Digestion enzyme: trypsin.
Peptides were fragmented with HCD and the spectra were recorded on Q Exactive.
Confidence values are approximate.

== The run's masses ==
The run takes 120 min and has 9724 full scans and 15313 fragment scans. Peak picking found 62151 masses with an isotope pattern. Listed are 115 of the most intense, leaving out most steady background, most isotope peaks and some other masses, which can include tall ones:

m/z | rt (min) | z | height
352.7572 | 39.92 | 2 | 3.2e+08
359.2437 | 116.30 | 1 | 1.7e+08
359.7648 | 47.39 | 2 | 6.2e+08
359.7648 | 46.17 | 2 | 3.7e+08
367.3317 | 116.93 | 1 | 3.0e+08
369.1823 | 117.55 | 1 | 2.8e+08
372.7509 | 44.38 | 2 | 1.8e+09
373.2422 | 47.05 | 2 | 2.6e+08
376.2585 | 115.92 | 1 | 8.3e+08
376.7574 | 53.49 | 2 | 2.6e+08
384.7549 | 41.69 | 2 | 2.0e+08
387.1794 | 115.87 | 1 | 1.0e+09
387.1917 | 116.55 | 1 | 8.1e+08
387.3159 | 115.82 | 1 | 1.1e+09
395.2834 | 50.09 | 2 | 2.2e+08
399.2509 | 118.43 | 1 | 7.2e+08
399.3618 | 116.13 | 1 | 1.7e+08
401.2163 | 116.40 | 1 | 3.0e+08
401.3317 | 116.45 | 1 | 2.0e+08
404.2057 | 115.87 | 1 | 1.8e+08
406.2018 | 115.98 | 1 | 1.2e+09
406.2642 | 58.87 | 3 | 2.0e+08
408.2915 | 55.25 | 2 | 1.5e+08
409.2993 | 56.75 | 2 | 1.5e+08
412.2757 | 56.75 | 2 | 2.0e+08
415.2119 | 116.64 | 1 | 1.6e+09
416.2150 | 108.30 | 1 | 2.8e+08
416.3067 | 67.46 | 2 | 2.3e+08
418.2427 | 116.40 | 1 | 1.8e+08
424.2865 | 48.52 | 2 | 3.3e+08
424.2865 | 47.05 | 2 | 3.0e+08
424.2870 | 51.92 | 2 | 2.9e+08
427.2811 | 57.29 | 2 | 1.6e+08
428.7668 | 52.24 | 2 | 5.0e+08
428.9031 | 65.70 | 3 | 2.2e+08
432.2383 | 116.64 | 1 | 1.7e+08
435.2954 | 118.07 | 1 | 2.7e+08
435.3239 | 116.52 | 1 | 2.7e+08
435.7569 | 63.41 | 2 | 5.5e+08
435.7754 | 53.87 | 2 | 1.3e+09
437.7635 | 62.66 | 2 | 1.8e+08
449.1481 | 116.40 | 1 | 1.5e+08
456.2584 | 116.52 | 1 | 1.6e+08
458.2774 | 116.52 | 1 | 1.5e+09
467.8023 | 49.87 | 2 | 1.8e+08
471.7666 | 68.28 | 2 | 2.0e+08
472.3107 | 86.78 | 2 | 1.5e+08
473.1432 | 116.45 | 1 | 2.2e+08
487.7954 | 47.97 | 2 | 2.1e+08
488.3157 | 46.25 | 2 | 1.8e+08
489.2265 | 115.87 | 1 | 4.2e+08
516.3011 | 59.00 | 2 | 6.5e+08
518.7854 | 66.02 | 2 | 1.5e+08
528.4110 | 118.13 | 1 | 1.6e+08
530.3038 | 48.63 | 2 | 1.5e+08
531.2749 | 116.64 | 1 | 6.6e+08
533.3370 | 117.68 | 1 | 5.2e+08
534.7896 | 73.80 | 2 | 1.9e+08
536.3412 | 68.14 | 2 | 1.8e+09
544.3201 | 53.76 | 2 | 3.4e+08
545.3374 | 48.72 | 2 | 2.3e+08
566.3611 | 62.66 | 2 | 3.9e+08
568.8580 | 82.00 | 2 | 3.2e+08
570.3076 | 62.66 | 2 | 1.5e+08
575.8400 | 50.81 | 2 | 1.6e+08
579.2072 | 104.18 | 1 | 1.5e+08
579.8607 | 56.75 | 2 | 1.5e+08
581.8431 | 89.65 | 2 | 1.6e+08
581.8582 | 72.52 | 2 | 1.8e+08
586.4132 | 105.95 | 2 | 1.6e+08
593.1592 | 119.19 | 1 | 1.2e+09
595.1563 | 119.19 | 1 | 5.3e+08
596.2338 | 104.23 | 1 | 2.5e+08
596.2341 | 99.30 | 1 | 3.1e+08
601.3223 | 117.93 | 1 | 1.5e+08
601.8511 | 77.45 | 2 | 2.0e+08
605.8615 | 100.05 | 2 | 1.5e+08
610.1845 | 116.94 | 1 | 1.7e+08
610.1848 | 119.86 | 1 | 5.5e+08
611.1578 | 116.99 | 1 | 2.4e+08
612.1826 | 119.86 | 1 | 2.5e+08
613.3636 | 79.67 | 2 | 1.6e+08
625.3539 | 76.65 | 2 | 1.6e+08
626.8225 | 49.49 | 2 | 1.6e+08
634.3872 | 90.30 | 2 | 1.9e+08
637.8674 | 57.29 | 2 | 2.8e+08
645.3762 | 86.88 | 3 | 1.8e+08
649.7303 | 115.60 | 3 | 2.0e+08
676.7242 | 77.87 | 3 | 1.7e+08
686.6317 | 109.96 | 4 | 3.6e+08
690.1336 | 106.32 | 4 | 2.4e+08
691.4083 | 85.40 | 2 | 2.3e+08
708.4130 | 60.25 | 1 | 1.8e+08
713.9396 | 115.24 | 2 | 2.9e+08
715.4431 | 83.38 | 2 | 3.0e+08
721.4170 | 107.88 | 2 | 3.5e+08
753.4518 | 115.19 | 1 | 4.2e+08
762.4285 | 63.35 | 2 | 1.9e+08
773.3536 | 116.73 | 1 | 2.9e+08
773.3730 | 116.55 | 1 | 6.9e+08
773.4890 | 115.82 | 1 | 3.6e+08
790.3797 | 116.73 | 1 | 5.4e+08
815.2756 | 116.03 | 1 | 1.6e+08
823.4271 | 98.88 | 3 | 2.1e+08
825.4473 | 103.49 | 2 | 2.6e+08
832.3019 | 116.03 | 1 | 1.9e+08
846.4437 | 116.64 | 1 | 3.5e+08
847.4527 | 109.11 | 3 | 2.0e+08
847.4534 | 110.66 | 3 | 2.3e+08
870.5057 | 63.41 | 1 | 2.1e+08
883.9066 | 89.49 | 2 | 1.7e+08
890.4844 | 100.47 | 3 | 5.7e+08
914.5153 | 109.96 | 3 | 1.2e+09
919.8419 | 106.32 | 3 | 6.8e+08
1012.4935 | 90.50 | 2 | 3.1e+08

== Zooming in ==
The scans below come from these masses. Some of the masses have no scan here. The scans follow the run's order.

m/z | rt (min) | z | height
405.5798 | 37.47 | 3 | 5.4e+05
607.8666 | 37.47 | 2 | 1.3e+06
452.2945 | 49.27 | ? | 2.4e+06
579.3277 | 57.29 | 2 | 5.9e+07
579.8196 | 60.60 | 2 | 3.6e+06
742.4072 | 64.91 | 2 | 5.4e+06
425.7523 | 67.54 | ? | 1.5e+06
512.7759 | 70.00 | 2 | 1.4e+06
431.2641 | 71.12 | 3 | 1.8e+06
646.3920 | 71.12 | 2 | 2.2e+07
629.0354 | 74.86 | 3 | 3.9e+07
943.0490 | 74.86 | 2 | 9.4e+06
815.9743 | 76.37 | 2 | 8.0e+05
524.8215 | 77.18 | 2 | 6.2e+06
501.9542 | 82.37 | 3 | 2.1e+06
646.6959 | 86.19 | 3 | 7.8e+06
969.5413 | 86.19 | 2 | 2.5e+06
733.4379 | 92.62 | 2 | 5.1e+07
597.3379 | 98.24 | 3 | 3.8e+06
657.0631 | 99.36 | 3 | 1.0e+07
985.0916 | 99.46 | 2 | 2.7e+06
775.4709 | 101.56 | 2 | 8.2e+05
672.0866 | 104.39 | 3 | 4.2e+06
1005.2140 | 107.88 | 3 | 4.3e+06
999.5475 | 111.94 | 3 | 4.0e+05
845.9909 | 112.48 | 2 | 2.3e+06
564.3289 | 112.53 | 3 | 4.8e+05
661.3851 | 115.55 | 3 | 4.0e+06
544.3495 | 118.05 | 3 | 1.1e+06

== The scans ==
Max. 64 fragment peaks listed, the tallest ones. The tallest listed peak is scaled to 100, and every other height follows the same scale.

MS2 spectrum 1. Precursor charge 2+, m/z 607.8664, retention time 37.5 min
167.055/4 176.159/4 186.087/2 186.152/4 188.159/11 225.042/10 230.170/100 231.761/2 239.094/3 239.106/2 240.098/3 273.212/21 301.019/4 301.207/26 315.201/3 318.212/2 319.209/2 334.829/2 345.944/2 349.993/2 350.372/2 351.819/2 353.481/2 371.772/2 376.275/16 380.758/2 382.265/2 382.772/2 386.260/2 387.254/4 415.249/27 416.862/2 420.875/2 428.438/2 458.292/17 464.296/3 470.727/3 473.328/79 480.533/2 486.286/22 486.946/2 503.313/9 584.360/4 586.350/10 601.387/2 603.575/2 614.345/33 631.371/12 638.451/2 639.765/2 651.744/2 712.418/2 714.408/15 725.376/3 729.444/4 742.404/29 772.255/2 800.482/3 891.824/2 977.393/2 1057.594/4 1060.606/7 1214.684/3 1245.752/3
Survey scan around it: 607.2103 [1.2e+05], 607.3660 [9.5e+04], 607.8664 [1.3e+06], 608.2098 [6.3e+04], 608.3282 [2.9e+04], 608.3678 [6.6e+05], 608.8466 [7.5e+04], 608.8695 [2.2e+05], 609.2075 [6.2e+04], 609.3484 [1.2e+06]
Peak identities: [(376.275, "y1 +K(+229.16)"), (473.328, "y2 +P"), (601.387, "y3 +Q"), (729.444, "y4 +Q"), (800.482, "y5 +A"), (301.207, "b1 +(+229.16)-A"), (415.249, "b2 +N"), (486.286, "b3 +A"), (614.345, "b4 +Q"), (742.404, "b5 +Q"), (584.360, "y3-NH3"), (712.418, "y4-NH3"), (725.376, "b5-NH3"), (273.212, "a1"), (387.254, "a2"), (458.292, "a3"), (586.350, "a4"), (714.408, "a5"), (186.087, "int NA"), (230.170, "whole tag")]
Leading candidate: (+229.16)-ANAQQPK(+229.16), probability 99%

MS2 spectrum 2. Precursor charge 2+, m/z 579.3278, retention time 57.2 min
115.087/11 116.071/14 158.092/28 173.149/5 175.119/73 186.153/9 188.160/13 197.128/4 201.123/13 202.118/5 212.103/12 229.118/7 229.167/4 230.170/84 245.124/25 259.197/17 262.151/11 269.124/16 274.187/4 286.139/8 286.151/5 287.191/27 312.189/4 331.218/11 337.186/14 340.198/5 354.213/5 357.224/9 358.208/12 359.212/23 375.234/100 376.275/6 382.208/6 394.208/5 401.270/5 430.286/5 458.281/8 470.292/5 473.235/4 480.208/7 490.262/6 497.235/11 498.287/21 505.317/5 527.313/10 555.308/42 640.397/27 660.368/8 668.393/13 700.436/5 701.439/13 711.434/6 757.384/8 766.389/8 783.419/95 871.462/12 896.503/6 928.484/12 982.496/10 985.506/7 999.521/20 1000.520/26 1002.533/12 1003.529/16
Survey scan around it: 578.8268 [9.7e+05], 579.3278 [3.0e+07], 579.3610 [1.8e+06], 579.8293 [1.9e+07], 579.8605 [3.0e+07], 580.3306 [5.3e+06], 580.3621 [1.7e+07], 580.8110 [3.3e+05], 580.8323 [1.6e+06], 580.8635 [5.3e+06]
Peak identities: [(175.119, "y1 +R"), (262.151, "y2 +S"), (375.234, "y3 +L"), (490.262, "y4 +D"), (660.368, "y6 +GL"), (871.462, "y8 +PN"), (287.191, "b1 +(+229.16)-G"), (498.287, "b3 +PN"), (555.308, "b4 +G"), (668.393, "b5 +L"), (783.419, "b6 +D"), (896.503, "b7 +L"), (158.092, "y1-NH3"), (245.124, "y2-NH3"), (357.224, "y3-H2O"), (358.208, "y3-NH3"), (473.235, "y4-NH3"), (757.384, "y7-NH3"), (766.389, "b6-NH3"), (259.197, "a1"), (470.292, "a3"), (527.313, "a4"), (640.397, "a5"), (201.123, "int LS"), (212.103, "int PN"), (229.118, "int LD"), (269.124, "int PNG"), (286.139, "int GLD"), (382.208, "int PNGL"), (497.235, "int PNGLD"), (230.170, "whole tag")]
Leading candidate: (+229.16)-GPNGLDLSR, probability 99%

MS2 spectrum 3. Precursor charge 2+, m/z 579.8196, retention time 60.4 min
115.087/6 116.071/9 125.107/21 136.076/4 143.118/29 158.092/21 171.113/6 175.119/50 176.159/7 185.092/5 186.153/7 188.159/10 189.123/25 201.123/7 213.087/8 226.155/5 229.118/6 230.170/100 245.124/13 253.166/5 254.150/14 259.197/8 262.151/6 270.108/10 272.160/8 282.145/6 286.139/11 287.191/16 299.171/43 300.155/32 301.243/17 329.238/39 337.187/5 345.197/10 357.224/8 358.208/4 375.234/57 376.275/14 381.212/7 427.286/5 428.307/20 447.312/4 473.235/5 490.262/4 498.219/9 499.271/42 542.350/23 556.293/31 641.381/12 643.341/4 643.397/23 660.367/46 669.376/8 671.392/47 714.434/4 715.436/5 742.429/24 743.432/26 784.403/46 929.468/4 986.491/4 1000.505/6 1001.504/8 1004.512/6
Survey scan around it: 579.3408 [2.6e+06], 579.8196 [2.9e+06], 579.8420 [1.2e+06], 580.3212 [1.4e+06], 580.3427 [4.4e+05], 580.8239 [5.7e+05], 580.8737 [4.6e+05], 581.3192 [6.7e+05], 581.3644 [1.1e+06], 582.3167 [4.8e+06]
Relative to scan 2, this peptide measures about 0.98 Da heavier. Shared peaks include that scan's b1, y1, y2, y3, y4 and y6. Shifted by that mass: that scan's b3 to 499.271, b4 to 556.293, b5 to 669.376, b6 to 784.403.
Peak identities: [(175.119, "y1 +R"), (262.151, "y2 +S"), (375.234, "y3 +L"), (490.262, "y4 +D"), (660.367, "y6 +GL"), (287.191, "b1 +(+229.16)-G"), (499.271, "b3 +PN(+0.98)"), (556.293, "b4 +G"), (669.376, "b5 +L"), (784.403, "b6 +D"), (158.092, "y1-NH3"), (245.124, "y2-NH3"), (357.224, "y3-H2O"), (358.208, "y3-NH3"), (473.235, "y4-NH3"), (643.341, "y6-NH3"), (259.197, "a1"), (641.381, "a5"), (270.108, "int PN(+0.98)G"), (286.139, "int N(+0.98)GL"), (498.219, "int PN(+0.98)GLD"), (230.170, "whole tag")]
Leading candidate: (+229.16)-GPN(+0.98)GLDLSR, probability 99%

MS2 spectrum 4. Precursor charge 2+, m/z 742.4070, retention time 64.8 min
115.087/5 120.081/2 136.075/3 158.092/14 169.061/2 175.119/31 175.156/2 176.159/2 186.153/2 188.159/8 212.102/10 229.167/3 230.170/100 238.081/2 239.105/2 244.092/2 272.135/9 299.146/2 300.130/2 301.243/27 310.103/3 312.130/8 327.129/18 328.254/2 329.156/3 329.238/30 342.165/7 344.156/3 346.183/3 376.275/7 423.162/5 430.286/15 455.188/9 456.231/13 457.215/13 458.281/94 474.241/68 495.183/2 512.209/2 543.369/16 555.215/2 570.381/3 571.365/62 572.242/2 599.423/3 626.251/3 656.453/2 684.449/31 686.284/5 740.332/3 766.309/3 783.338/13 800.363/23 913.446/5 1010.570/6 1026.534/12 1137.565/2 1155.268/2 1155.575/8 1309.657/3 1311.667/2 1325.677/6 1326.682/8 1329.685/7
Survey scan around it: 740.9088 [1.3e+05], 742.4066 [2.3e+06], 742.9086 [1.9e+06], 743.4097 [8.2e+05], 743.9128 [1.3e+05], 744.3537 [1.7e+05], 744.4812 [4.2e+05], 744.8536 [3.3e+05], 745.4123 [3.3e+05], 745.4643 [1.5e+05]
Peak identities: [(175.119, "y1 +R"), (346.183, "y3 +GN"), (474.241, "y4 +Q"), (800.363, "y7 +PND"), (913.446, "y8 +I"), (1026.534, "y9 +I"), (1155.575, "y10 +E"), (329.238, "b1 +(+229.16)-V"), (458.281, "b2 +E"), (571.365, "b3 +I"), (684.449, "b4 +I"), (1010.570, "b7 +PND"), (158.092, "y1-NH3"), (272.135, "y2-NH3"), (329.156, "y3-NH3"), (456.231, "y4-H2O"), (457.215, "y4-NH3"), (572.242, "y5-NH3"), (686.284, "y6-NH3"), (783.338, "y7-NH3"), (1137.565, "y10-H2O"), (301.243, "a1"), (430.286, "a2"), (543.369, "a3"), (656.453, "a4"), (212.102, "int PN"), (244.092, "int DQ"), (300.130, "int QGN"), (327.129, "int PND"), (455.188, "int PNDQ"), (512.209, "int PNDQG"), (626.251, "int PNDQGN"), (230.170, "whole tag")]
Leading candidate: (+229.16)-VEIIPNDQGNR, probability 99%

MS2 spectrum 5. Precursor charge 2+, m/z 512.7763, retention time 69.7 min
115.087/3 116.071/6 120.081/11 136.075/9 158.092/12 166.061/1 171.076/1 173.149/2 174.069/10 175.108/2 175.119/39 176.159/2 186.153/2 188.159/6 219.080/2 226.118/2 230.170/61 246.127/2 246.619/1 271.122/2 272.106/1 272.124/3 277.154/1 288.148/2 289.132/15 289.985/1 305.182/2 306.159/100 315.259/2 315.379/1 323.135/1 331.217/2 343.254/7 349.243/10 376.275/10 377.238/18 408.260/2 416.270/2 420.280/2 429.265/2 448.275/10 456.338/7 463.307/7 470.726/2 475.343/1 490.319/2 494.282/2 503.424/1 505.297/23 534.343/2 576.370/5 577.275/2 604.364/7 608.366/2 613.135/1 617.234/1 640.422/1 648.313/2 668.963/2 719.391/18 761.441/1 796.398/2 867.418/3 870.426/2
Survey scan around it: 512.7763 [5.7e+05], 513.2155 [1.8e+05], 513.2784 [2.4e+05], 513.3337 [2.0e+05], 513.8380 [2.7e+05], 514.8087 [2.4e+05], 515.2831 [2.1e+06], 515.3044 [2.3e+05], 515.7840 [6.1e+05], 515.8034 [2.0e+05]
Peak identities: [(175.119, "y1 +R"), (306.159, "y2 +M"), (577.275, "y5 +GVD"), (648.313, "y6 +A"), (377.238, "b1 +(+229.16)-F"), (448.275, "b2 +A"), (505.297, "b3 +G"), (604.364, "b4 +V"), (719.391, "b5 +D"), (158.092, "y1-NH3"), (288.148, "y2-H2O"), (289.132, "y2-NH3"), (349.243, "a1"), (420.280, "a2"), (576.370, "a4"), (272.124, "int GVD"), (120.081, "imm(F)"), (230.170, "whole tag")]
Leading candidate: (+229.16)-FAGVDMR, probability 95%

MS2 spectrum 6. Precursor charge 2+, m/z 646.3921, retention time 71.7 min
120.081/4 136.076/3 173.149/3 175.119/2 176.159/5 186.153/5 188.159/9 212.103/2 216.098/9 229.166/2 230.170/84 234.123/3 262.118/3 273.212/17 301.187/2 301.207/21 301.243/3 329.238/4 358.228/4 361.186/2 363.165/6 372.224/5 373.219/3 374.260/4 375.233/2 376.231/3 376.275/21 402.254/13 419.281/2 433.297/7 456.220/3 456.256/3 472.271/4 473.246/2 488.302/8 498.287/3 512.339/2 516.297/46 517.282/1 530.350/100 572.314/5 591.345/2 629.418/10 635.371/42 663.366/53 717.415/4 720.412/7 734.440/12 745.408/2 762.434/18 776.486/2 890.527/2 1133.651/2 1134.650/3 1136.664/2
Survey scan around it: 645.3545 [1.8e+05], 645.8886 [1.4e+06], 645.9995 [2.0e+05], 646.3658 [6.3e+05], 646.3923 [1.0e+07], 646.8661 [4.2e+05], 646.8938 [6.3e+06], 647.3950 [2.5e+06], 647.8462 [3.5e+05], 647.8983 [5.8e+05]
Peak identities: [(376.275, "y1 +K(+229.16)"), (433.297, "y2 +G"), (530.350, "y3 +P"), (629.418, "y4 +V"), (776.486, "y5 +F"), (890.527, "y6 +N"), (301.207, "b1 +(+229.16)-A"), (402.254, "b2 +T"), (516.297, "b3 +N"), (663.366, "b4 +F"), (762.434, "b5 +V"), (512.339, "y3-H2O"), (498.287, "b3-H2O"), (745.408, "b5-NH3"), (273.212, "a1"), (374.260, "a2"), (488.302, "a3"), (635.371, "a4"), (734.440, "a5"), (216.098, "int TN"), (234.123, "int NF-CO"), (262.118, "int NF"), (361.186, "int NFV"), (363.165, "int TNF"), (120.081, "imm(F)"), (230.170, "whole tag")]
Leading candidate: (+229.16)-ATNFVPGK(+229.16), probability 99%

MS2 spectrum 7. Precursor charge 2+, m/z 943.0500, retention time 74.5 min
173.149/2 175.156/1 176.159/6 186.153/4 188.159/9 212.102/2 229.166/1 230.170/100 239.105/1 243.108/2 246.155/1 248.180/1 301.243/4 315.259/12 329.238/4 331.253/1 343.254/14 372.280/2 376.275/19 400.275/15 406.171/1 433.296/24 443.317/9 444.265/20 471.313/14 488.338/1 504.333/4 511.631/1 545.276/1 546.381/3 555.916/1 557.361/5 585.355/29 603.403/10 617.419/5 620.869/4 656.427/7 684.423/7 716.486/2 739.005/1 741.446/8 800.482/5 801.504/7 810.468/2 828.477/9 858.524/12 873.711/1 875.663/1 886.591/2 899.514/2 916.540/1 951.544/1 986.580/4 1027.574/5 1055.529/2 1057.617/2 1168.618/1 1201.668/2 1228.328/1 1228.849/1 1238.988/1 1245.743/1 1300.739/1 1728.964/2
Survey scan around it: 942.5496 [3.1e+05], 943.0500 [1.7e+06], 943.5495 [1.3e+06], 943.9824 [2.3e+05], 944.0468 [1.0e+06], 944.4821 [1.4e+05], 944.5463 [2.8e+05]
Peak identities: [(376.275, "y1 +K(+229.16)"), (433.296, "y2 +G"), (546.381, "y3 +L"), (603.403, "y4 +G"), (801.504, "y6 +PT"), (858.524, "y7 +G"), (986.580, "y8 +Q"), (1057.617, "y9 +A"), (1201.668, "y11 +GS"), (1300.739, "y12 +V"), (343.254, "b1 +(+229.16)-L"), (400.275, "b2 +G"), (471.313, "b3 +A"), (585.355, "b4 +N"), (684.423, "b5 +V"), (741.446, "b6 +G"), (828.477, "b7 +S"), (899.514, "b8 +A"), (1027.574, "b9 +Q"), (810.468, "b7-H2O"), (315.259, "a1"), (372.280, "a2"), (443.317, "a3"), (557.361, "a4"), (656.427, "a5"), (800.482, "a7"), (243.108, "int GAN"), (230.170, "whole tag")]
Leading candidate: (+229.16)-LGANVGSAQGPTGLGK(+229.16), probability 99%

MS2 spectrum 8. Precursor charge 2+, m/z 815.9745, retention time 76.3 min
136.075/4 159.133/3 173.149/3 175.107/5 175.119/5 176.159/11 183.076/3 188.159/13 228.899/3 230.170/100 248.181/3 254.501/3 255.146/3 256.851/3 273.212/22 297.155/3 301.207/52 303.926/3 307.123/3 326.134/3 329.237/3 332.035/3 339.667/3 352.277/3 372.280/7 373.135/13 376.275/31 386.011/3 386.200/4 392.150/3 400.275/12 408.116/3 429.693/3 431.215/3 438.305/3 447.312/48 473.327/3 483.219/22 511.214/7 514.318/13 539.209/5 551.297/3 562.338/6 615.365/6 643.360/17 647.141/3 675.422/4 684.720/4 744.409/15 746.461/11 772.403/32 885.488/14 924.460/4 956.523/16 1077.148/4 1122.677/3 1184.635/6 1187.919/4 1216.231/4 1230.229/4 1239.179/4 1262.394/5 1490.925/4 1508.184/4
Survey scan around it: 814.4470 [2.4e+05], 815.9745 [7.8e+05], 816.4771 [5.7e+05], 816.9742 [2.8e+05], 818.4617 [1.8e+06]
Peak identities: [(376.275, "y1 +K(+229.16)"), (447.312, "y2 +A"), (562.338, "y3 +D"), (675.422, "y4 +I"), (746.461, "y5 +A"), (301.207, "b1 +(+229.16)-A"), (400.275, "b2 +V"), (514.318, "b3 +N"), (643.360, "b4 +E"), (772.403, "b5 +E"), (885.488, "b6 +I"), (956.523, "b7 +A"), (1184.635, "b9 +ID"), (273.212, "a1"), (372.280, "a2"), (615.365, "a4"), (744.409, "a5"), (373.135, "int NEE"), (230.170, "whole tag")]
Leading candidate: (+229.16)-AVNEEIAIDAK(+229.16), probability 99%

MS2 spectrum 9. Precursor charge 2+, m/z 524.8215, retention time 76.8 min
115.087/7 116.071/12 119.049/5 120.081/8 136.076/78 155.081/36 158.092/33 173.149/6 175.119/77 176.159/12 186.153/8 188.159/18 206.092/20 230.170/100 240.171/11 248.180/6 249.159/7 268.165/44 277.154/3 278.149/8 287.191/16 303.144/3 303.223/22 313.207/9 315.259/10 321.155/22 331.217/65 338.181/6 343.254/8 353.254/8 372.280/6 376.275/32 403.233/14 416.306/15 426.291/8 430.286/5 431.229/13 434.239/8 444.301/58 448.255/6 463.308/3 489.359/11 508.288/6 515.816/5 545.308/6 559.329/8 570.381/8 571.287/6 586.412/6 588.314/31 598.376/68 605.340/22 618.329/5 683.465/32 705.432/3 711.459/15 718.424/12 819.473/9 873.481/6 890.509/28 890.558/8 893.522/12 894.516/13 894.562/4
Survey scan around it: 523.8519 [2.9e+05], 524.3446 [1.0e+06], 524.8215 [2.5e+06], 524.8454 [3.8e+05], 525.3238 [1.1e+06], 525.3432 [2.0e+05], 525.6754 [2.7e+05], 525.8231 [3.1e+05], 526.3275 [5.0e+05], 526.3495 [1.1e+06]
Peak identities: [(175.119, "y1 +R"), (338.181, "y2 +Y"), (508.288, "y4 +GL"), (605.340, "y5 +P"), (718.424, "y6 +L"), (331.217, "b1 +(+229.16)-T"), (444.301, "b2 +L"), (598.376, "b4 +PG"), (711.459, "b5 +L"), (158.092, "y1-NH3"), (321.155, "y2-NH3"), (434.239, "y3-NH3"), (588.314, "y5-NH3"), (426.291, "b2-H2O"), (303.223, "a1"), (416.306, "a2"), (570.381, "a4"), (683.465, "a5"), (515.816, "precursor-H2O++"), (155.081, "int PG"), (249.159, "int LY-CO"), (268.165, "int LPG"), (277.154, "int LY"), (431.229, "int PGLY"), (136.076, "imm(Y)"), (230.170, "whole tag")]
Leading candidate: (+229.16)-TLPGLYR, probability 99%

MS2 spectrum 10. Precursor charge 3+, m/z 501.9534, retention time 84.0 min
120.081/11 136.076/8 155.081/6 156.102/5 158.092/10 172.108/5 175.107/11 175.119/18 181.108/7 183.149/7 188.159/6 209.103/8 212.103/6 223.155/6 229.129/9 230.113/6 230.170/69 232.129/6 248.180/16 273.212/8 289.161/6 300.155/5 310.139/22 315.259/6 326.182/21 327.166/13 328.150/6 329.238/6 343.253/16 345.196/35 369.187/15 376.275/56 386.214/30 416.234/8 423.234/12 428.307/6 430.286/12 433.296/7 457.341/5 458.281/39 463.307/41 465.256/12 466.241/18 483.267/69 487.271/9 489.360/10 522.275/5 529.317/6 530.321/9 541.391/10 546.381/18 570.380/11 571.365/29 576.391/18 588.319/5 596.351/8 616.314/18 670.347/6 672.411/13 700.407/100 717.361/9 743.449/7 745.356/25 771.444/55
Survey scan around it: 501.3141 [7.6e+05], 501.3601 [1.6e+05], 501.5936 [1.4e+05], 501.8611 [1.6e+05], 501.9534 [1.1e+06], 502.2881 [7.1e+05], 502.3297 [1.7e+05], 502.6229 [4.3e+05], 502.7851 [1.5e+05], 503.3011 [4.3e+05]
Peak identities: [(175.119, "y1 +R"), (289.161, "y3 +GG"), (386.214, "y4 +P"), (483.267, "y5 +P"), (596.351, "y6 +I"), (345.196, "b1 +(+229.16)-D"), (458.281, "b2 +L"), (571.365, "b3 +L"), (700.407, "b4 +E"), (771.444, "b5 +A"), (158.092, "y1-NH3"), (369.187, "y4-NH3"), (466.241, "y5-NH3"), (430.286, "a2"), (672.411, "a4"), (743.449, "a5"), (155.081, "int PG"), (181.108, "int AH-CO"), (209.103, "int AH"), (212.103, "int PGG"), (230.170, "whole tag")]
Leading candidate: (+229.16)-DLLEAHIPPGGR, probability 99%

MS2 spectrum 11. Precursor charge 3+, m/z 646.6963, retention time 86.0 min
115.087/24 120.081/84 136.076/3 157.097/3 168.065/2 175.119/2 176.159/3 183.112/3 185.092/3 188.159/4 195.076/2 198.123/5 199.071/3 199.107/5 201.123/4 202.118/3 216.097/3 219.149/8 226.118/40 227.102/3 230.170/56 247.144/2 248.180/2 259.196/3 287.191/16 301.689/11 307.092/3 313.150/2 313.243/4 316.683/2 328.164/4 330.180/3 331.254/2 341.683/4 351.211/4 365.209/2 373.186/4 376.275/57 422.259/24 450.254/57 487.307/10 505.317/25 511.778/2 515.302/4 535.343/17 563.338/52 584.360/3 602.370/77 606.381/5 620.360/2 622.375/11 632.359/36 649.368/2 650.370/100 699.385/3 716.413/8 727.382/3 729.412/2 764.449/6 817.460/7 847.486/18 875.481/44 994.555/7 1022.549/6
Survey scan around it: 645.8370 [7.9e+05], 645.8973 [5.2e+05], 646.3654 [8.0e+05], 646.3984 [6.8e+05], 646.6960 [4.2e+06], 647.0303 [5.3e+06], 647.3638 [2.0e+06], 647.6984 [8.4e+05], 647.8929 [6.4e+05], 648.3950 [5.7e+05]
Peak identities: [(376.275, "y1 +K(+229.16)"), (505.317, "y2 +E"), (602.370, "y3 +P"), (301.689, "y3++"), (716.413, "y4 +N"), (817.460, "y5 +T"), (287.191, "b1 +(+229.16)-G"), (450.254, "b2 +Y"), (563.338, "b3 +I"), (650.370, "b4 +S"), (875.481, "b6 +PQ"), (1022.549, "b7 +F"), (487.307, "y2-H2O"), (584.360, "y3-H2O"), (699.385, "y4-NH3"), (632.359, "b4-H2O"), (729.412, "b5-H2O"), (259.196, "a1"), (422.259, "a2"), (535.343, "a3"), (622.375, "a4"), (847.486, "a6"), (994.555, "a7"), (157.097, "int SP-CO"), (183.112, "int IS-H2O"), (185.092, "int SP"), (198.123, "int PQ-CO"), (199.107, "int PE-CO"), (201.123, "int IS"), (216.097, "int TN"), (219.149, "int FV-CO"), (226.118, "int PQ"), (227.102, "int PE"), (247.144, "int FV"), (313.150, "int SPQ"), (373.186, "int PQF"), (120.081, "imm(F)"), (136.076, "imm(Y)"), (230.170, "whole tag")]
Leading candidate: (+229.16)-GYISPQFVTNPEK(+229.16), probability 99%

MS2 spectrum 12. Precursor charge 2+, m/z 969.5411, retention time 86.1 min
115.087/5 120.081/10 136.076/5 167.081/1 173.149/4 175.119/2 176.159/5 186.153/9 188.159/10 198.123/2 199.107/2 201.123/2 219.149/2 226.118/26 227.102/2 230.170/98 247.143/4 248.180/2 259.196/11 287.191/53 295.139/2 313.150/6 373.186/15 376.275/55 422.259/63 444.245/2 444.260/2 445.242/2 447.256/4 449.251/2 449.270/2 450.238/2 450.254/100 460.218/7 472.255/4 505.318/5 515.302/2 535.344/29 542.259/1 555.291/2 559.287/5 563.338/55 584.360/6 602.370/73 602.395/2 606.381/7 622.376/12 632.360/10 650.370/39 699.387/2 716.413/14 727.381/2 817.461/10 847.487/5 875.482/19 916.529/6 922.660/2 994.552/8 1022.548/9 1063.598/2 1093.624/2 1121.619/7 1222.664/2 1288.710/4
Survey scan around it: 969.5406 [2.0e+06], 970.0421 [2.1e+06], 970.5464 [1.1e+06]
The same neutral mass as scan 11, at another charge and at about the same time. The peaks in common include that scan's b4, b6, b7, y1, y2, y3, y4 and y5.
Peak identities: [(376.275, "y1 +K(+229.16)"), (505.318, "y2 +E"), (602.370, "y3 +P"), (716.413, "y4 +N"), (817.461, "y5 +T"), (916.529, "y6 +V"), (1063.598, "y7 +F"), (1288.710, "y9 +PQ"), (287.191, "b1 +(+229.16)-G"), (450.254, "b2 +Y"), (563.338, "b3 +I"), (650.370, "b4 +S"), (875.482, "b6 +PQ"), (1022.548, "b7 +F"), (1121.619, "b8 +V"), (1222.664, "b9 +T"), (584.360, "y3-H2O"), (699.387, "y4-NH3"), (632.360, "b4-H2O"), (259.196, "a1"), (422.259, "a2"), (535.344, "a3"), (622.376, "a4"), (847.487, "a6"), (994.552, "a7"), (1093.624, "a8"), (198.123, "int PQ-CO"), (199.107, "int PE-CO"), (201.123, "int IS"), (219.149, "int FV-CO"), (226.118, "int PQ"), (227.102, "int PE"), (247.143, "int FV"), (295.139, "int SPQ-H2O"), (313.150, "int SPQ"), (373.186, "int PQF"), (460.218, "int SPQF"), (472.255, "int PQFV"), (120.081, "imm(F)"), (136.076, "imm(Y)"), (230.170, "whole tag")]
Leading candidate: (+229.16)-GYISPQFVTNPEK(+229.16), probability 99%

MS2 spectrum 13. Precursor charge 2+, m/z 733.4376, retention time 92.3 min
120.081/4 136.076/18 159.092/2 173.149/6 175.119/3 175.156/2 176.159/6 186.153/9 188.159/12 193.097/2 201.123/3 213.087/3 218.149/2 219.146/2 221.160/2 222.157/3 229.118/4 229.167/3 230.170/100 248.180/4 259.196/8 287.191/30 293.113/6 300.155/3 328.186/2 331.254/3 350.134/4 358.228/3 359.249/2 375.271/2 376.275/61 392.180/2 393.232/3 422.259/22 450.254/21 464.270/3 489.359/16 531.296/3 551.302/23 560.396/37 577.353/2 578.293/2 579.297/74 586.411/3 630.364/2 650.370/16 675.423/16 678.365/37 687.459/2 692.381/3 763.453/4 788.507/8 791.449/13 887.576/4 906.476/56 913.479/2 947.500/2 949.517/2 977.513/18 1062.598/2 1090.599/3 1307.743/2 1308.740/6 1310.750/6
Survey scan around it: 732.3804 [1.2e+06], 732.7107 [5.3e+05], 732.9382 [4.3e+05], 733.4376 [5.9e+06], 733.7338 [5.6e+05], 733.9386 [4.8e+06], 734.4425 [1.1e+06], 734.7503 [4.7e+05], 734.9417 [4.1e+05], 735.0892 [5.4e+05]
Peak identities: [(376.275, "y1 +K(+229.16)"), (489.359, "y2 +I"), (560.396, "y3 +A"), (675.423, "y4 +D"), (788.507, "y5 +I"), (887.576, "y6 +V"), (287.191, "b1 +(+229.16)-G"), (450.254, "b2 +Y"), (579.297, "b3 +E"), (678.365, "b4 +V"), (791.449, "b5 +I"), (906.476, "b6 +D"), (977.513, "b7 +A"), (1090.599, "b8 +I"), (359.249, "y1-NH3"), (259.196, "a1"), (422.259, "a2"), (551.302, "a3"), (650.370, "a4"), (763.453, "a5"), (949.517, "a7"), (1062.598, "a8"), (201.123, "int EV-CO"), (229.118, "int EV"), (293.113, "int YE"), (300.155, "int IDA"), (328.186, "int VID"), (392.180, "int YEV"), (136.076, "imm(Y)"), (230.170, "whole tag")]
Leading candidate: (+229.16)-GYEVIDAIK(+229.16), probability 99%

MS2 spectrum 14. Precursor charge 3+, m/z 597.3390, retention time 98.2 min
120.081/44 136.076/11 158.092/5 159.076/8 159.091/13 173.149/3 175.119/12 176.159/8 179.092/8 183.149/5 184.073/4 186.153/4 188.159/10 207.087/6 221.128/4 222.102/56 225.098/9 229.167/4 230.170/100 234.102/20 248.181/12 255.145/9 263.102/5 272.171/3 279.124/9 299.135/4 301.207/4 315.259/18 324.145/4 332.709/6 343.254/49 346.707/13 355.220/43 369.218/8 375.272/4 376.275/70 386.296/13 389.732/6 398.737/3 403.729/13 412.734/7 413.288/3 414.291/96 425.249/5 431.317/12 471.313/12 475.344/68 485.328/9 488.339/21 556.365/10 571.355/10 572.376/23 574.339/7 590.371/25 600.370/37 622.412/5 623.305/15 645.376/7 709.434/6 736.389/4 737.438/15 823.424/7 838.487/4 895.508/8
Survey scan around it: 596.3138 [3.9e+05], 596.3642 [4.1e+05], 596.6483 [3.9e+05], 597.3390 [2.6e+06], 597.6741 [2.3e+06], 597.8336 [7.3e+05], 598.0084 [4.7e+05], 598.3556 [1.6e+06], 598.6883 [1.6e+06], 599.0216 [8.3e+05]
Peak identities: [(376.275, "y1 +K(+229.16)"), (475.344, "y2 +V"), (590.371, "y3 +D"), (838.487, "y5 +TF"), (343.254, "b1 +(+229.16)-L"), (414.291, "b2 +A"), (600.370, "b3 +W"), (369.218, "b4++ +H"), (412.734, "b5++ +S"), (403.729, "b5-H2O++"), (315.259, "a1"), (386.296, "a2"), (572.376, "a3"), (895.508, "precursor++"), (159.076, "int SA"), (207.087, "int HS-H2O"), (225.098, "int HS"), (263.102, "int FD"), (324.145, "int WH"), (120.081, "imm(F)"), (159.091, "imm(W)"), (230.170, "whole tag")]
Leading candidate: (+229.16)-LAWHSAGTFDVK(+229.16), probability 99%

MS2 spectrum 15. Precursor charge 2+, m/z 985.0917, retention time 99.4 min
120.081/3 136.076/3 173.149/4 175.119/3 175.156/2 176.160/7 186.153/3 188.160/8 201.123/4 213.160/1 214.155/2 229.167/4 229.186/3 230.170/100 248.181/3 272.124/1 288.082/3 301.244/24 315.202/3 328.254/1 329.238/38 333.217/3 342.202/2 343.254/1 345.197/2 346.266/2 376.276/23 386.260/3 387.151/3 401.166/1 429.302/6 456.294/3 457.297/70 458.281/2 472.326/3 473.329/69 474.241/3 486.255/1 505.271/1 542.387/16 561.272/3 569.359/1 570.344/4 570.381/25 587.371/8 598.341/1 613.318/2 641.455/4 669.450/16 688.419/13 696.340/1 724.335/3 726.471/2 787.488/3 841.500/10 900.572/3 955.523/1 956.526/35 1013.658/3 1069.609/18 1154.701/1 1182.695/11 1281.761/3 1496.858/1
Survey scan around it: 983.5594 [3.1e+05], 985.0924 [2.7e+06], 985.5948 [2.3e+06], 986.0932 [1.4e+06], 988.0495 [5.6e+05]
Peak identities: [(376.276, "y1 +K(+229.16)"), (473.329, "y2 +P"), (587.371, "y3 +N"), (688.419, "y4 +T"), (787.488, "y5 +V"), (900.572, "y6 +L"), (1013.658, "y7 +L"), (329.238, "b1 +(+229.16)-V"), (457.297, "b2 +Q"), (570.381, "b3 +I"), (669.450, "b4 +V"), (726.471, "b5 +G"), (841.500, "b6 +D"), (956.526, "b7 +D"), (1069.609, "b8 +L"), (1182.695, "b9 +L"), (1281.761, "b10 +V"), (1496.858, "b12 +TN"), (569.359, "y3-H2O"), (570.344, "y3-NH3"), (301.244, "a1"), (429.302, "a2"), (542.387, "a3"), (641.455, "a4"), (1154.701, "a9"), (201.123, "int VT"), (213.160, "int IV"), (272.124, "int VGD"), (288.082, "int GDD"), (342.202, "int DLL"), (387.151, "int VGDD"), (401.166, "int GDDL"), (230.170, "whole tag")]
Leading candidate: (+229.16)-VQIVGDDLLVTNPK(+229.16), probability 99%

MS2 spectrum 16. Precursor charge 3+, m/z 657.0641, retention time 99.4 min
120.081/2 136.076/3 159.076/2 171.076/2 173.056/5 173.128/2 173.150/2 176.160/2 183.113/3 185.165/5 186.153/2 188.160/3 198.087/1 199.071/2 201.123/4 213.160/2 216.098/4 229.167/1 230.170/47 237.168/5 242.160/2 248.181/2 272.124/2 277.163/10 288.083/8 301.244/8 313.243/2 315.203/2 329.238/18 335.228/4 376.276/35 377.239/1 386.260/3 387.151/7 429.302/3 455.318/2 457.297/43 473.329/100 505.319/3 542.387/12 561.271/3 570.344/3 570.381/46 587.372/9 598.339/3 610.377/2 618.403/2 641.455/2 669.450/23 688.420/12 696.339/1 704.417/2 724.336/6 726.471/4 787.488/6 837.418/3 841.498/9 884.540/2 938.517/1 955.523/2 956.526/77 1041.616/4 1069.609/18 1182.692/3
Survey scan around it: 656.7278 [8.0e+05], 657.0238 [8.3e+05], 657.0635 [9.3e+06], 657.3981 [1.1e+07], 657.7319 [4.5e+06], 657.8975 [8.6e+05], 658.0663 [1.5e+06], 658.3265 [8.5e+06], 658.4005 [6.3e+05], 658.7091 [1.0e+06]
The same neutral mass as scan 15, at another charge and at about the same time. Shared peaks include scan 15's b7, b8, b9, y1, y2, y3, y4 and y5.
Peak identities: [(376.276, "y1 +K(+229.16)"), (473.329, "y2 +P"), (237.168, "y2++"), (587.372, "y3 +N"), (688.420, "y4 +T"), (787.488, "y5 +V"), (329.238, "b1 +(+229.16)-V"), (457.297, "b2 +Q"), (570.381, "b3 +I"), (669.450, "b4 +V"), (726.471, "b5 +G"), (841.498, "b6 +D"), (956.526, "b7 +D"), (1069.609, "b8 +L"), (1182.692, "b9 +L"), (455.318, "y2-H2O"), (570.344, "y3-NH3"), (938.517, "b7-H2O"), (301.244, "a1"), (429.302, "a2"), (542.387, "a3"), (641.455, "a4"), (1041.616, "a8"), (173.056, "int GD"), (173.128, "int VT-CO"), (183.113, "int VT-H2O"), (185.165, "int IV-CO"), (198.087, "int TN-H2O"), (201.123, "int VT"), (213.160, "int IV"), (216.098, "int TN"), (272.124, "int VGD"), (288.083, "int GDD"), (387.151, "int VGDD"), (230.170, "whole tag")]
Leading candidate: (+229.16)-VQIVGDDLLVTNPK(+229.16), probability 99%

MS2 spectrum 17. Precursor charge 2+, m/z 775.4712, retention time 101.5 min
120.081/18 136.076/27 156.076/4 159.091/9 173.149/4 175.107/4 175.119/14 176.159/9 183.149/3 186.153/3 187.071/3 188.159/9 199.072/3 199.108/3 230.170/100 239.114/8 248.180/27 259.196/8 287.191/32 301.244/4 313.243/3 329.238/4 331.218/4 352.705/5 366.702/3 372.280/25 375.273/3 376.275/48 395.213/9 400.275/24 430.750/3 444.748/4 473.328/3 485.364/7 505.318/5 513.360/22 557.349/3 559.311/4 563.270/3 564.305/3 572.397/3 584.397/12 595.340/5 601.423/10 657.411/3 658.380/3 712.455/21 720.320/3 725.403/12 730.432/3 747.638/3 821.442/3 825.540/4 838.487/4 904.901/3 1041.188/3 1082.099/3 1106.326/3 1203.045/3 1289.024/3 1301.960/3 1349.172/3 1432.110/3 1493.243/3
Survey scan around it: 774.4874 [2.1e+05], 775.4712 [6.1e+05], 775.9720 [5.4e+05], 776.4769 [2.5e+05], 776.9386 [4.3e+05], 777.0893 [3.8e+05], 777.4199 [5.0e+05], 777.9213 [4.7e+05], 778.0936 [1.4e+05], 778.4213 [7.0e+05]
Peak identities: [(376.275, "y1 +K(+229.16)"), (505.318, "y2 +E"), (725.403, "y4 +GY"), (838.487, "y5 +L"), (287.191, "b1 +(+229.16)-G"), (400.275, "b2 +I"), (513.360, "b3 +L"), (584.397, "b4 +A"), (712.455, "b5 +Q"), (825.540, "b6 +L"), (259.196, "a1"), (372.280, "a2"), (485.364, "a3"), (136.076, "imm(Y)"), (230.170, "whole tag")]
Leading candidate: (+229.16)-GILAQLGYEK(+229.16), probability 99%

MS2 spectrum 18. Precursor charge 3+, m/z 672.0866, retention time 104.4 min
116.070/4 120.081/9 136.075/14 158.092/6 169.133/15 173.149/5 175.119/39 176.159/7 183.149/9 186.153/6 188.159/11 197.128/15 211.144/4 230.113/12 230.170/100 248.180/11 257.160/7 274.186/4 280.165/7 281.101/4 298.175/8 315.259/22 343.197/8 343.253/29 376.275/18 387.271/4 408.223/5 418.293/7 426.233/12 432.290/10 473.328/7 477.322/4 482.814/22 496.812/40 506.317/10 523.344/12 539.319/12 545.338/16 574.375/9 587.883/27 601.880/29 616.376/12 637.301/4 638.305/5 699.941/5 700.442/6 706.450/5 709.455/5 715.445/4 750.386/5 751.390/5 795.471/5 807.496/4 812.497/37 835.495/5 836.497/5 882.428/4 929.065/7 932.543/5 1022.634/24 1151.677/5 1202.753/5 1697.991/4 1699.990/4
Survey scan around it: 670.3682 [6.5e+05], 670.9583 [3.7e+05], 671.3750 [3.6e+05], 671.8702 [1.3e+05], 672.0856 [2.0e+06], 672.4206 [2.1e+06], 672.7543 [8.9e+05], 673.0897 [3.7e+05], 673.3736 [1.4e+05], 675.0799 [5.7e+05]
Peak identities: [(175.119, "y1 +R"), (274.186, "y2 +V"), (387.271, "y3 +L"), (616.376, "y5 +TQ"), (715.445, "y6 +V"), (812.497, "y7 +P"), (1022.634, "y9 +PI"), (1151.677, "y10 +E"), (836.497, "y12++ +YK(+229.16)"), (343.253, "b1 +(+229.16)-L"), (506.317, "b2 +Y"), (432.290, "b3++ +K(+229.16)"), (496.812, "b4++ +E"), (545.338, "b5++ +P"), (1202.753, "b6 +I"), (601.880, "b6++"), (699.941, "b8++ +PV"), (158.092, "y1-NH3"), (257.160, "y2-NH3"), (795.471, "y7-NH3"), (315.259, "a1"), (169.133, "int PV-CO"), (183.149, "int PI-CO"), (197.128, "int PV"), (211.144, "int PI"), (230.113, "int TQ"), (280.165, "int PVT-H2O"), (298.175, "int PVT"), (343.197, "int TQL"), (426.233, "int PVTQ"), (539.319, "int PVTQL"), (136.075, "imm(Y)"), (230.170, "whole tag"), (700.442, "b8++ 13C")]
Leading candidate: (+229.16)-LYK(+229.16)EPIPVTQLVR, probability 99%

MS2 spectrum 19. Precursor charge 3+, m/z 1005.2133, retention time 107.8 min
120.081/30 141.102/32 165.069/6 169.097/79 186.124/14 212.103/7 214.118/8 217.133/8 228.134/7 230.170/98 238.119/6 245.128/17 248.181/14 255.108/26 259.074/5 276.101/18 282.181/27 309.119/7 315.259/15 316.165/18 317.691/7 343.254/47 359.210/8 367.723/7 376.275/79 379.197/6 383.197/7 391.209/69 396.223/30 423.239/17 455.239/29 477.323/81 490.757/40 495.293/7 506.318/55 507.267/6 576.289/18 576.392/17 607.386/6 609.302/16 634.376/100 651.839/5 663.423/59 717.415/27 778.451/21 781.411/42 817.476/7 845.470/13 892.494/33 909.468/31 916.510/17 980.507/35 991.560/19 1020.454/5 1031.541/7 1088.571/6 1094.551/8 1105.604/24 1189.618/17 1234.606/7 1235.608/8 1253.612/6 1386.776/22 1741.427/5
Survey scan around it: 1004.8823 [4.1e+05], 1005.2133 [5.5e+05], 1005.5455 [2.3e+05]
Peak identities: [(376.275, "y1 +K(+229.16)"), (477.323, "y2 +T"), (576.392, "y3 +V"), (663.423, "y4 +S"), (778.451, "y5 +D"), (892.494, "y6 +N"), (991.560, "y7 +V"), (1105.604, "y8 +N"), (1386.776, "y11 +PAI"), (343.254, "b1 +(+229.16)-L"), (506.318, "b2 +Y"), (634.376, "b3 +Q"), (781.411, "b4 +M(+15.99)"), (909.468, "b5 +Q"), (1253.612, "b9"), (1088.571, "y8-NH3"), (717.415, "b4-CH4SO"), (845.470, "b5-CH4SO"), (315.259, "a1"), (141.102, "int PA-CO"), (169.097, "int PA"), (186.124, "int NV-CO"), (214.118, "int NV"), (217.133, "int FP-CO"), (228.134, "int IN"), (245.128, "int FP"), (276.101, "int QM(+15.99)"), (282.181, "int PAI"), (316.165, "int FPA"), (396.223, "int PAIN"), (495.293, "int PAINV"), (120.081, "imm(F)"), (230.170, "whole tag")]
Leading candidate: (+229.16)-LYQM(+15.99)QESGALLFPAINVNDSVTK(+229.16) at M+1, probability 99%

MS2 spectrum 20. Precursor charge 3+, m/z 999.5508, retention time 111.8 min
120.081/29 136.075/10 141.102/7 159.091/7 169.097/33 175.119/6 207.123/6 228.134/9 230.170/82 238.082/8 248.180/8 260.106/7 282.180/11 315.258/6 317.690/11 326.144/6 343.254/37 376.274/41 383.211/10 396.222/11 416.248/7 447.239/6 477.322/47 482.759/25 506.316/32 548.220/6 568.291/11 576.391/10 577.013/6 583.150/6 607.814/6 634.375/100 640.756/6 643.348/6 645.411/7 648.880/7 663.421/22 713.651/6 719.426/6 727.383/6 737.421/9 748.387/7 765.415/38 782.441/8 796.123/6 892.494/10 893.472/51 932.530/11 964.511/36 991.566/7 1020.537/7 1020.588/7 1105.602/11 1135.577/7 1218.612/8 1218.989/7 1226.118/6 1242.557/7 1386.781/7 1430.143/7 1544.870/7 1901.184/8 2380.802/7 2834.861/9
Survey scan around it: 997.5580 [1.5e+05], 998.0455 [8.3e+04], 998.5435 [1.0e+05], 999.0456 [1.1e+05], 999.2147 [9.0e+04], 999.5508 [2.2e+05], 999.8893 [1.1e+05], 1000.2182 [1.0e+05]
Peak identities: [(376.274, "y1 +K(+229.16)"), (477.322, "y2 +T"), (576.391, "y3 +V"), (663.421, "y4 +S"), (892.494, "y6 +ND"), (991.566, "y7 +V"), (1105.602, "y8 +N"), (1386.781, "y11 +PAI"), (343.254, "b1 +(+229.16)-L"), (506.316, "b2 +Y"), (634.375, "b3 +Q"), (765.415, "b4 +M"), (893.472, "b5 +Q"), (645.411, "y4-H2O"), (748.387, "b4-NH3"), (315.258, "a1"), (737.421, "a4"), (141.102, "int PA-CO"), (169.097, "int PA"), (228.134, "int IN"), (260.106, "int QM"), (282.180, "int PAI"), (396.222, "int PAIN"), (120.081, "imm(F)"), (136.075, "imm(Y)"), (230.170, "whole tag")]
Leading candidate: (+229.16)-LYQMQESGALLFPAINVNDSVTK(+229.16), probability 90%

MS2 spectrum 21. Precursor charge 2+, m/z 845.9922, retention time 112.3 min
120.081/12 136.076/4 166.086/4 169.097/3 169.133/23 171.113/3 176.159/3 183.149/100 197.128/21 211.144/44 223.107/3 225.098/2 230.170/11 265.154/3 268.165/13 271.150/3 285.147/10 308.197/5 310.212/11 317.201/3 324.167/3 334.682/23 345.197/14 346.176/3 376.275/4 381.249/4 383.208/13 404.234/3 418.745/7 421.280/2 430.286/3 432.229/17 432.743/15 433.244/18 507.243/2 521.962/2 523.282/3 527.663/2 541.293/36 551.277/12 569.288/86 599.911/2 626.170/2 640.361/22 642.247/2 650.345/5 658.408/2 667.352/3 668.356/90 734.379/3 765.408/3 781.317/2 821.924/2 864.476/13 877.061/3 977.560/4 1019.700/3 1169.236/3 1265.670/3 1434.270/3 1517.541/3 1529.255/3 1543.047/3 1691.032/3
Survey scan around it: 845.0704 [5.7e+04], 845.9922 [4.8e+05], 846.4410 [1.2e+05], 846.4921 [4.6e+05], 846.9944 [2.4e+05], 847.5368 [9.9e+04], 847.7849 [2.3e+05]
Peak identities: [(166.086, "y1 +F"), (223.107, "y2 +G"), (433.244, "y4 +PI"), (345.197, "b1 +(+229.16)-D"), (432.229, "b2 +S"), (569.288, "b3 +H"), (668.356, "b4 +V"), (765.408, "b5 +P"), (864.476, "b6 +V"), (977.560, "b7 +L"), (551.277, "b3-H2O"), (650.345, "b4-H2O"), (317.201, "a1"), (404.234, "a2"), (541.293, "a3"), (640.361, "a4"), (169.097, "int AP"), (169.133, "int VP-CO"), (171.113, "int IG"), (183.149, "int PL-CO"), (197.128, "int VP"), (211.144, "int PL"), (225.098, "int SH"), (268.165, "int PIG"), (308.197, "int PLP"), (310.212, "int PVL"), (324.167, "int SHV"), (381.249, "int PVLA"), (421.280, "int PLPI"), (120.081, "imm(F)"), (230.170, "whole tag")]
Leading candidate: (+229.16)-DSHVPVLAPLPIGF, probability 99%

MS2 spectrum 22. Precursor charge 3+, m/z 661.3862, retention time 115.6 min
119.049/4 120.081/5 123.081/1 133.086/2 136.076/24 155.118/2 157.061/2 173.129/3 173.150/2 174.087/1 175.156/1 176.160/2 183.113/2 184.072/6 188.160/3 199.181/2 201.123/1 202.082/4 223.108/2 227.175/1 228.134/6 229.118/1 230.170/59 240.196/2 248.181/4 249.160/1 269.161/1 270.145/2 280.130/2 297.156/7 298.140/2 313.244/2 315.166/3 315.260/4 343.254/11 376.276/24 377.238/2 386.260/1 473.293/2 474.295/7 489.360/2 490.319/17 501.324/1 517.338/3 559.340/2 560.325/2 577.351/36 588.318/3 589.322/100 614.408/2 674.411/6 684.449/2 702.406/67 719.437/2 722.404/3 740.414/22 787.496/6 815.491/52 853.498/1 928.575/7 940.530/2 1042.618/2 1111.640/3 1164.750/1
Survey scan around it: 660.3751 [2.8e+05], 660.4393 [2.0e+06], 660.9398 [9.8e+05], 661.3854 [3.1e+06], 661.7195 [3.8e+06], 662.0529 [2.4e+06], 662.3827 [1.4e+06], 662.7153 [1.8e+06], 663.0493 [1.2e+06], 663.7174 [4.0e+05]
Peak identities: [(376.276, "y1 +K(+229.16)"), (490.319, "y2 +N"), (577.351, "y3 +S"), (740.414, "y4 +Y"), (853.498, "y5 +L"), (940.530, "y6 +S"), (343.254, "b1 +(+229.16)-L"), (474.295, "b2 +M"), (589.322, "b3 +D"), (702.406, "b4 +I"), (815.491, "b5 +I"), (928.575, "b6 +I"), (1042.618, "b7 +N"), (473.293, "y2-NH3"), (559.340, "y3-H2O"), (560.325, "y3-NH3"), (722.404, "y4-H2O"), (1111.640, "b8-H2O"), (315.260, "a1"), (674.411, "a4"), (787.496, "a5"), (173.129, "int SL-CO"), (174.087, "int NS-CO"), (183.113, "int SL-H2O"), (184.072, "int NS-H2O"), (199.181, "int II-CO"), (201.123, "int SL"), (202.082, "int NS"), (227.175, "int II"), (228.134, "int IN"), (229.118, "int DI"), (297.156, "int INS-H2O"), (315.166, "int INS"), (136.076, "imm(Y)"), (230.170, "whole tag")]
Leading candidate: (+229.16)-LMDIIINSLYSNK(+229.16), probability 99%

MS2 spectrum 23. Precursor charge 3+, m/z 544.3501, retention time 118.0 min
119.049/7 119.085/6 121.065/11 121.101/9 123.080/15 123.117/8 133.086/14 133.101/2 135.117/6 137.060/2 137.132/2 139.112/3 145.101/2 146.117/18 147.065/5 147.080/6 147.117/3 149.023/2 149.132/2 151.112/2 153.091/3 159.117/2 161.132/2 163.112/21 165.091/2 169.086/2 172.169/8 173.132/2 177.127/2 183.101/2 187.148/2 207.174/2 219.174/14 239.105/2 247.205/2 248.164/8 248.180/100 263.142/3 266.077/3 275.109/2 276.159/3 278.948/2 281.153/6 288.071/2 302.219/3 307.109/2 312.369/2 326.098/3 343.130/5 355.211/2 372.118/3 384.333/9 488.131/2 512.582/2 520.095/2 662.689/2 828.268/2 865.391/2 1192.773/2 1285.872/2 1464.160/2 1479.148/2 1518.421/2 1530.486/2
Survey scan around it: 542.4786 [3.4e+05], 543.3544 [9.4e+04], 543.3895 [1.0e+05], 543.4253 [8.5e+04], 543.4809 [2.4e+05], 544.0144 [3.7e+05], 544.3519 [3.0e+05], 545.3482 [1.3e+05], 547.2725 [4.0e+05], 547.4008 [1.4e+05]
Peak identities: nothing assigned
Leading candidate: no reliable match

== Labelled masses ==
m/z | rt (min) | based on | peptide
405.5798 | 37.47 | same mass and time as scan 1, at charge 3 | (+229.16)-ANAQQPK(+229.16)
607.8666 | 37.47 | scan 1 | (+229.16)-ANAQQPK(+229.16)
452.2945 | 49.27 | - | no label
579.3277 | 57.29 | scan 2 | (+229.16)-GPNGLDLSR
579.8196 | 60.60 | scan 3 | (+229.16)-GPN(+0.98)GLDLSR
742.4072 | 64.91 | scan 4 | (+229.16)-VEIIPNDQGNR
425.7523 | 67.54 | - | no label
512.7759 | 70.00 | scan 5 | (+229.16)-FAGVDMR
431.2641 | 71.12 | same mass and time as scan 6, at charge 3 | (+229.16)-ATNFVPGK(+229.16)
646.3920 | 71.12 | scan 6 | (+229.16)-ATNFVPGK(+229.16)
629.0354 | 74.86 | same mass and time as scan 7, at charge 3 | (+229.16)-LGANVGSAQGPTGLGK(+229.16)
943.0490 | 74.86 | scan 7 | (+229.16)-LGANVGSAQGPTGLGK(+229.16)
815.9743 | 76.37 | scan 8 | (+229.16)-AVNEEIAIDAK(+229.16)
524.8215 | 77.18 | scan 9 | (+229.16)-TLPGLYR
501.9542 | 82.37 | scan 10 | (+229.16)-DLLEAHIPPGGR
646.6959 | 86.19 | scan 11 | (+229.16)-GYISPQFVTNPEK(+229.16)
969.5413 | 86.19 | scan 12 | (+229.16)-GYISPQFVTNPEK(+229.16)
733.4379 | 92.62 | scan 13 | (+229.16)-GYEVIDAIK(+229.16)
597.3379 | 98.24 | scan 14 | (+229.16)-LAWHSAGTFDVK(+229.16)
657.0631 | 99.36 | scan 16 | (+229.16)-VQIVGDDLLVTNPK(+229.16)
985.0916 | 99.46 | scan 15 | (+229.16)-VQIVGDDLLVTNPK(+229.16)
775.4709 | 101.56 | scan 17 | (+229.16)-GILAQLGYEK(+229.16)
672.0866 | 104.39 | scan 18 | (+229.16)-LYK(+229.16)EPIPVTQLVR
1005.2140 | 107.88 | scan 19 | (+229.16)-LYQM(+15.99)QESGALLFPAINVNDSVTK(+229.16) at M+1
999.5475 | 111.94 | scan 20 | (+229.16)-LYQMQESGALLFPAINVNDSVTK(+229.16)
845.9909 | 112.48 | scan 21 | (+229.16)-DSHVPVLAPLPIGF
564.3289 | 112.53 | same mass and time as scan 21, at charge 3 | (+229.16)-DSHVPVLAPLPIGF
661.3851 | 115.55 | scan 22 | (+229.16)-LMDIIINSLYSNK(+229.16)
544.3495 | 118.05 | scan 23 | no label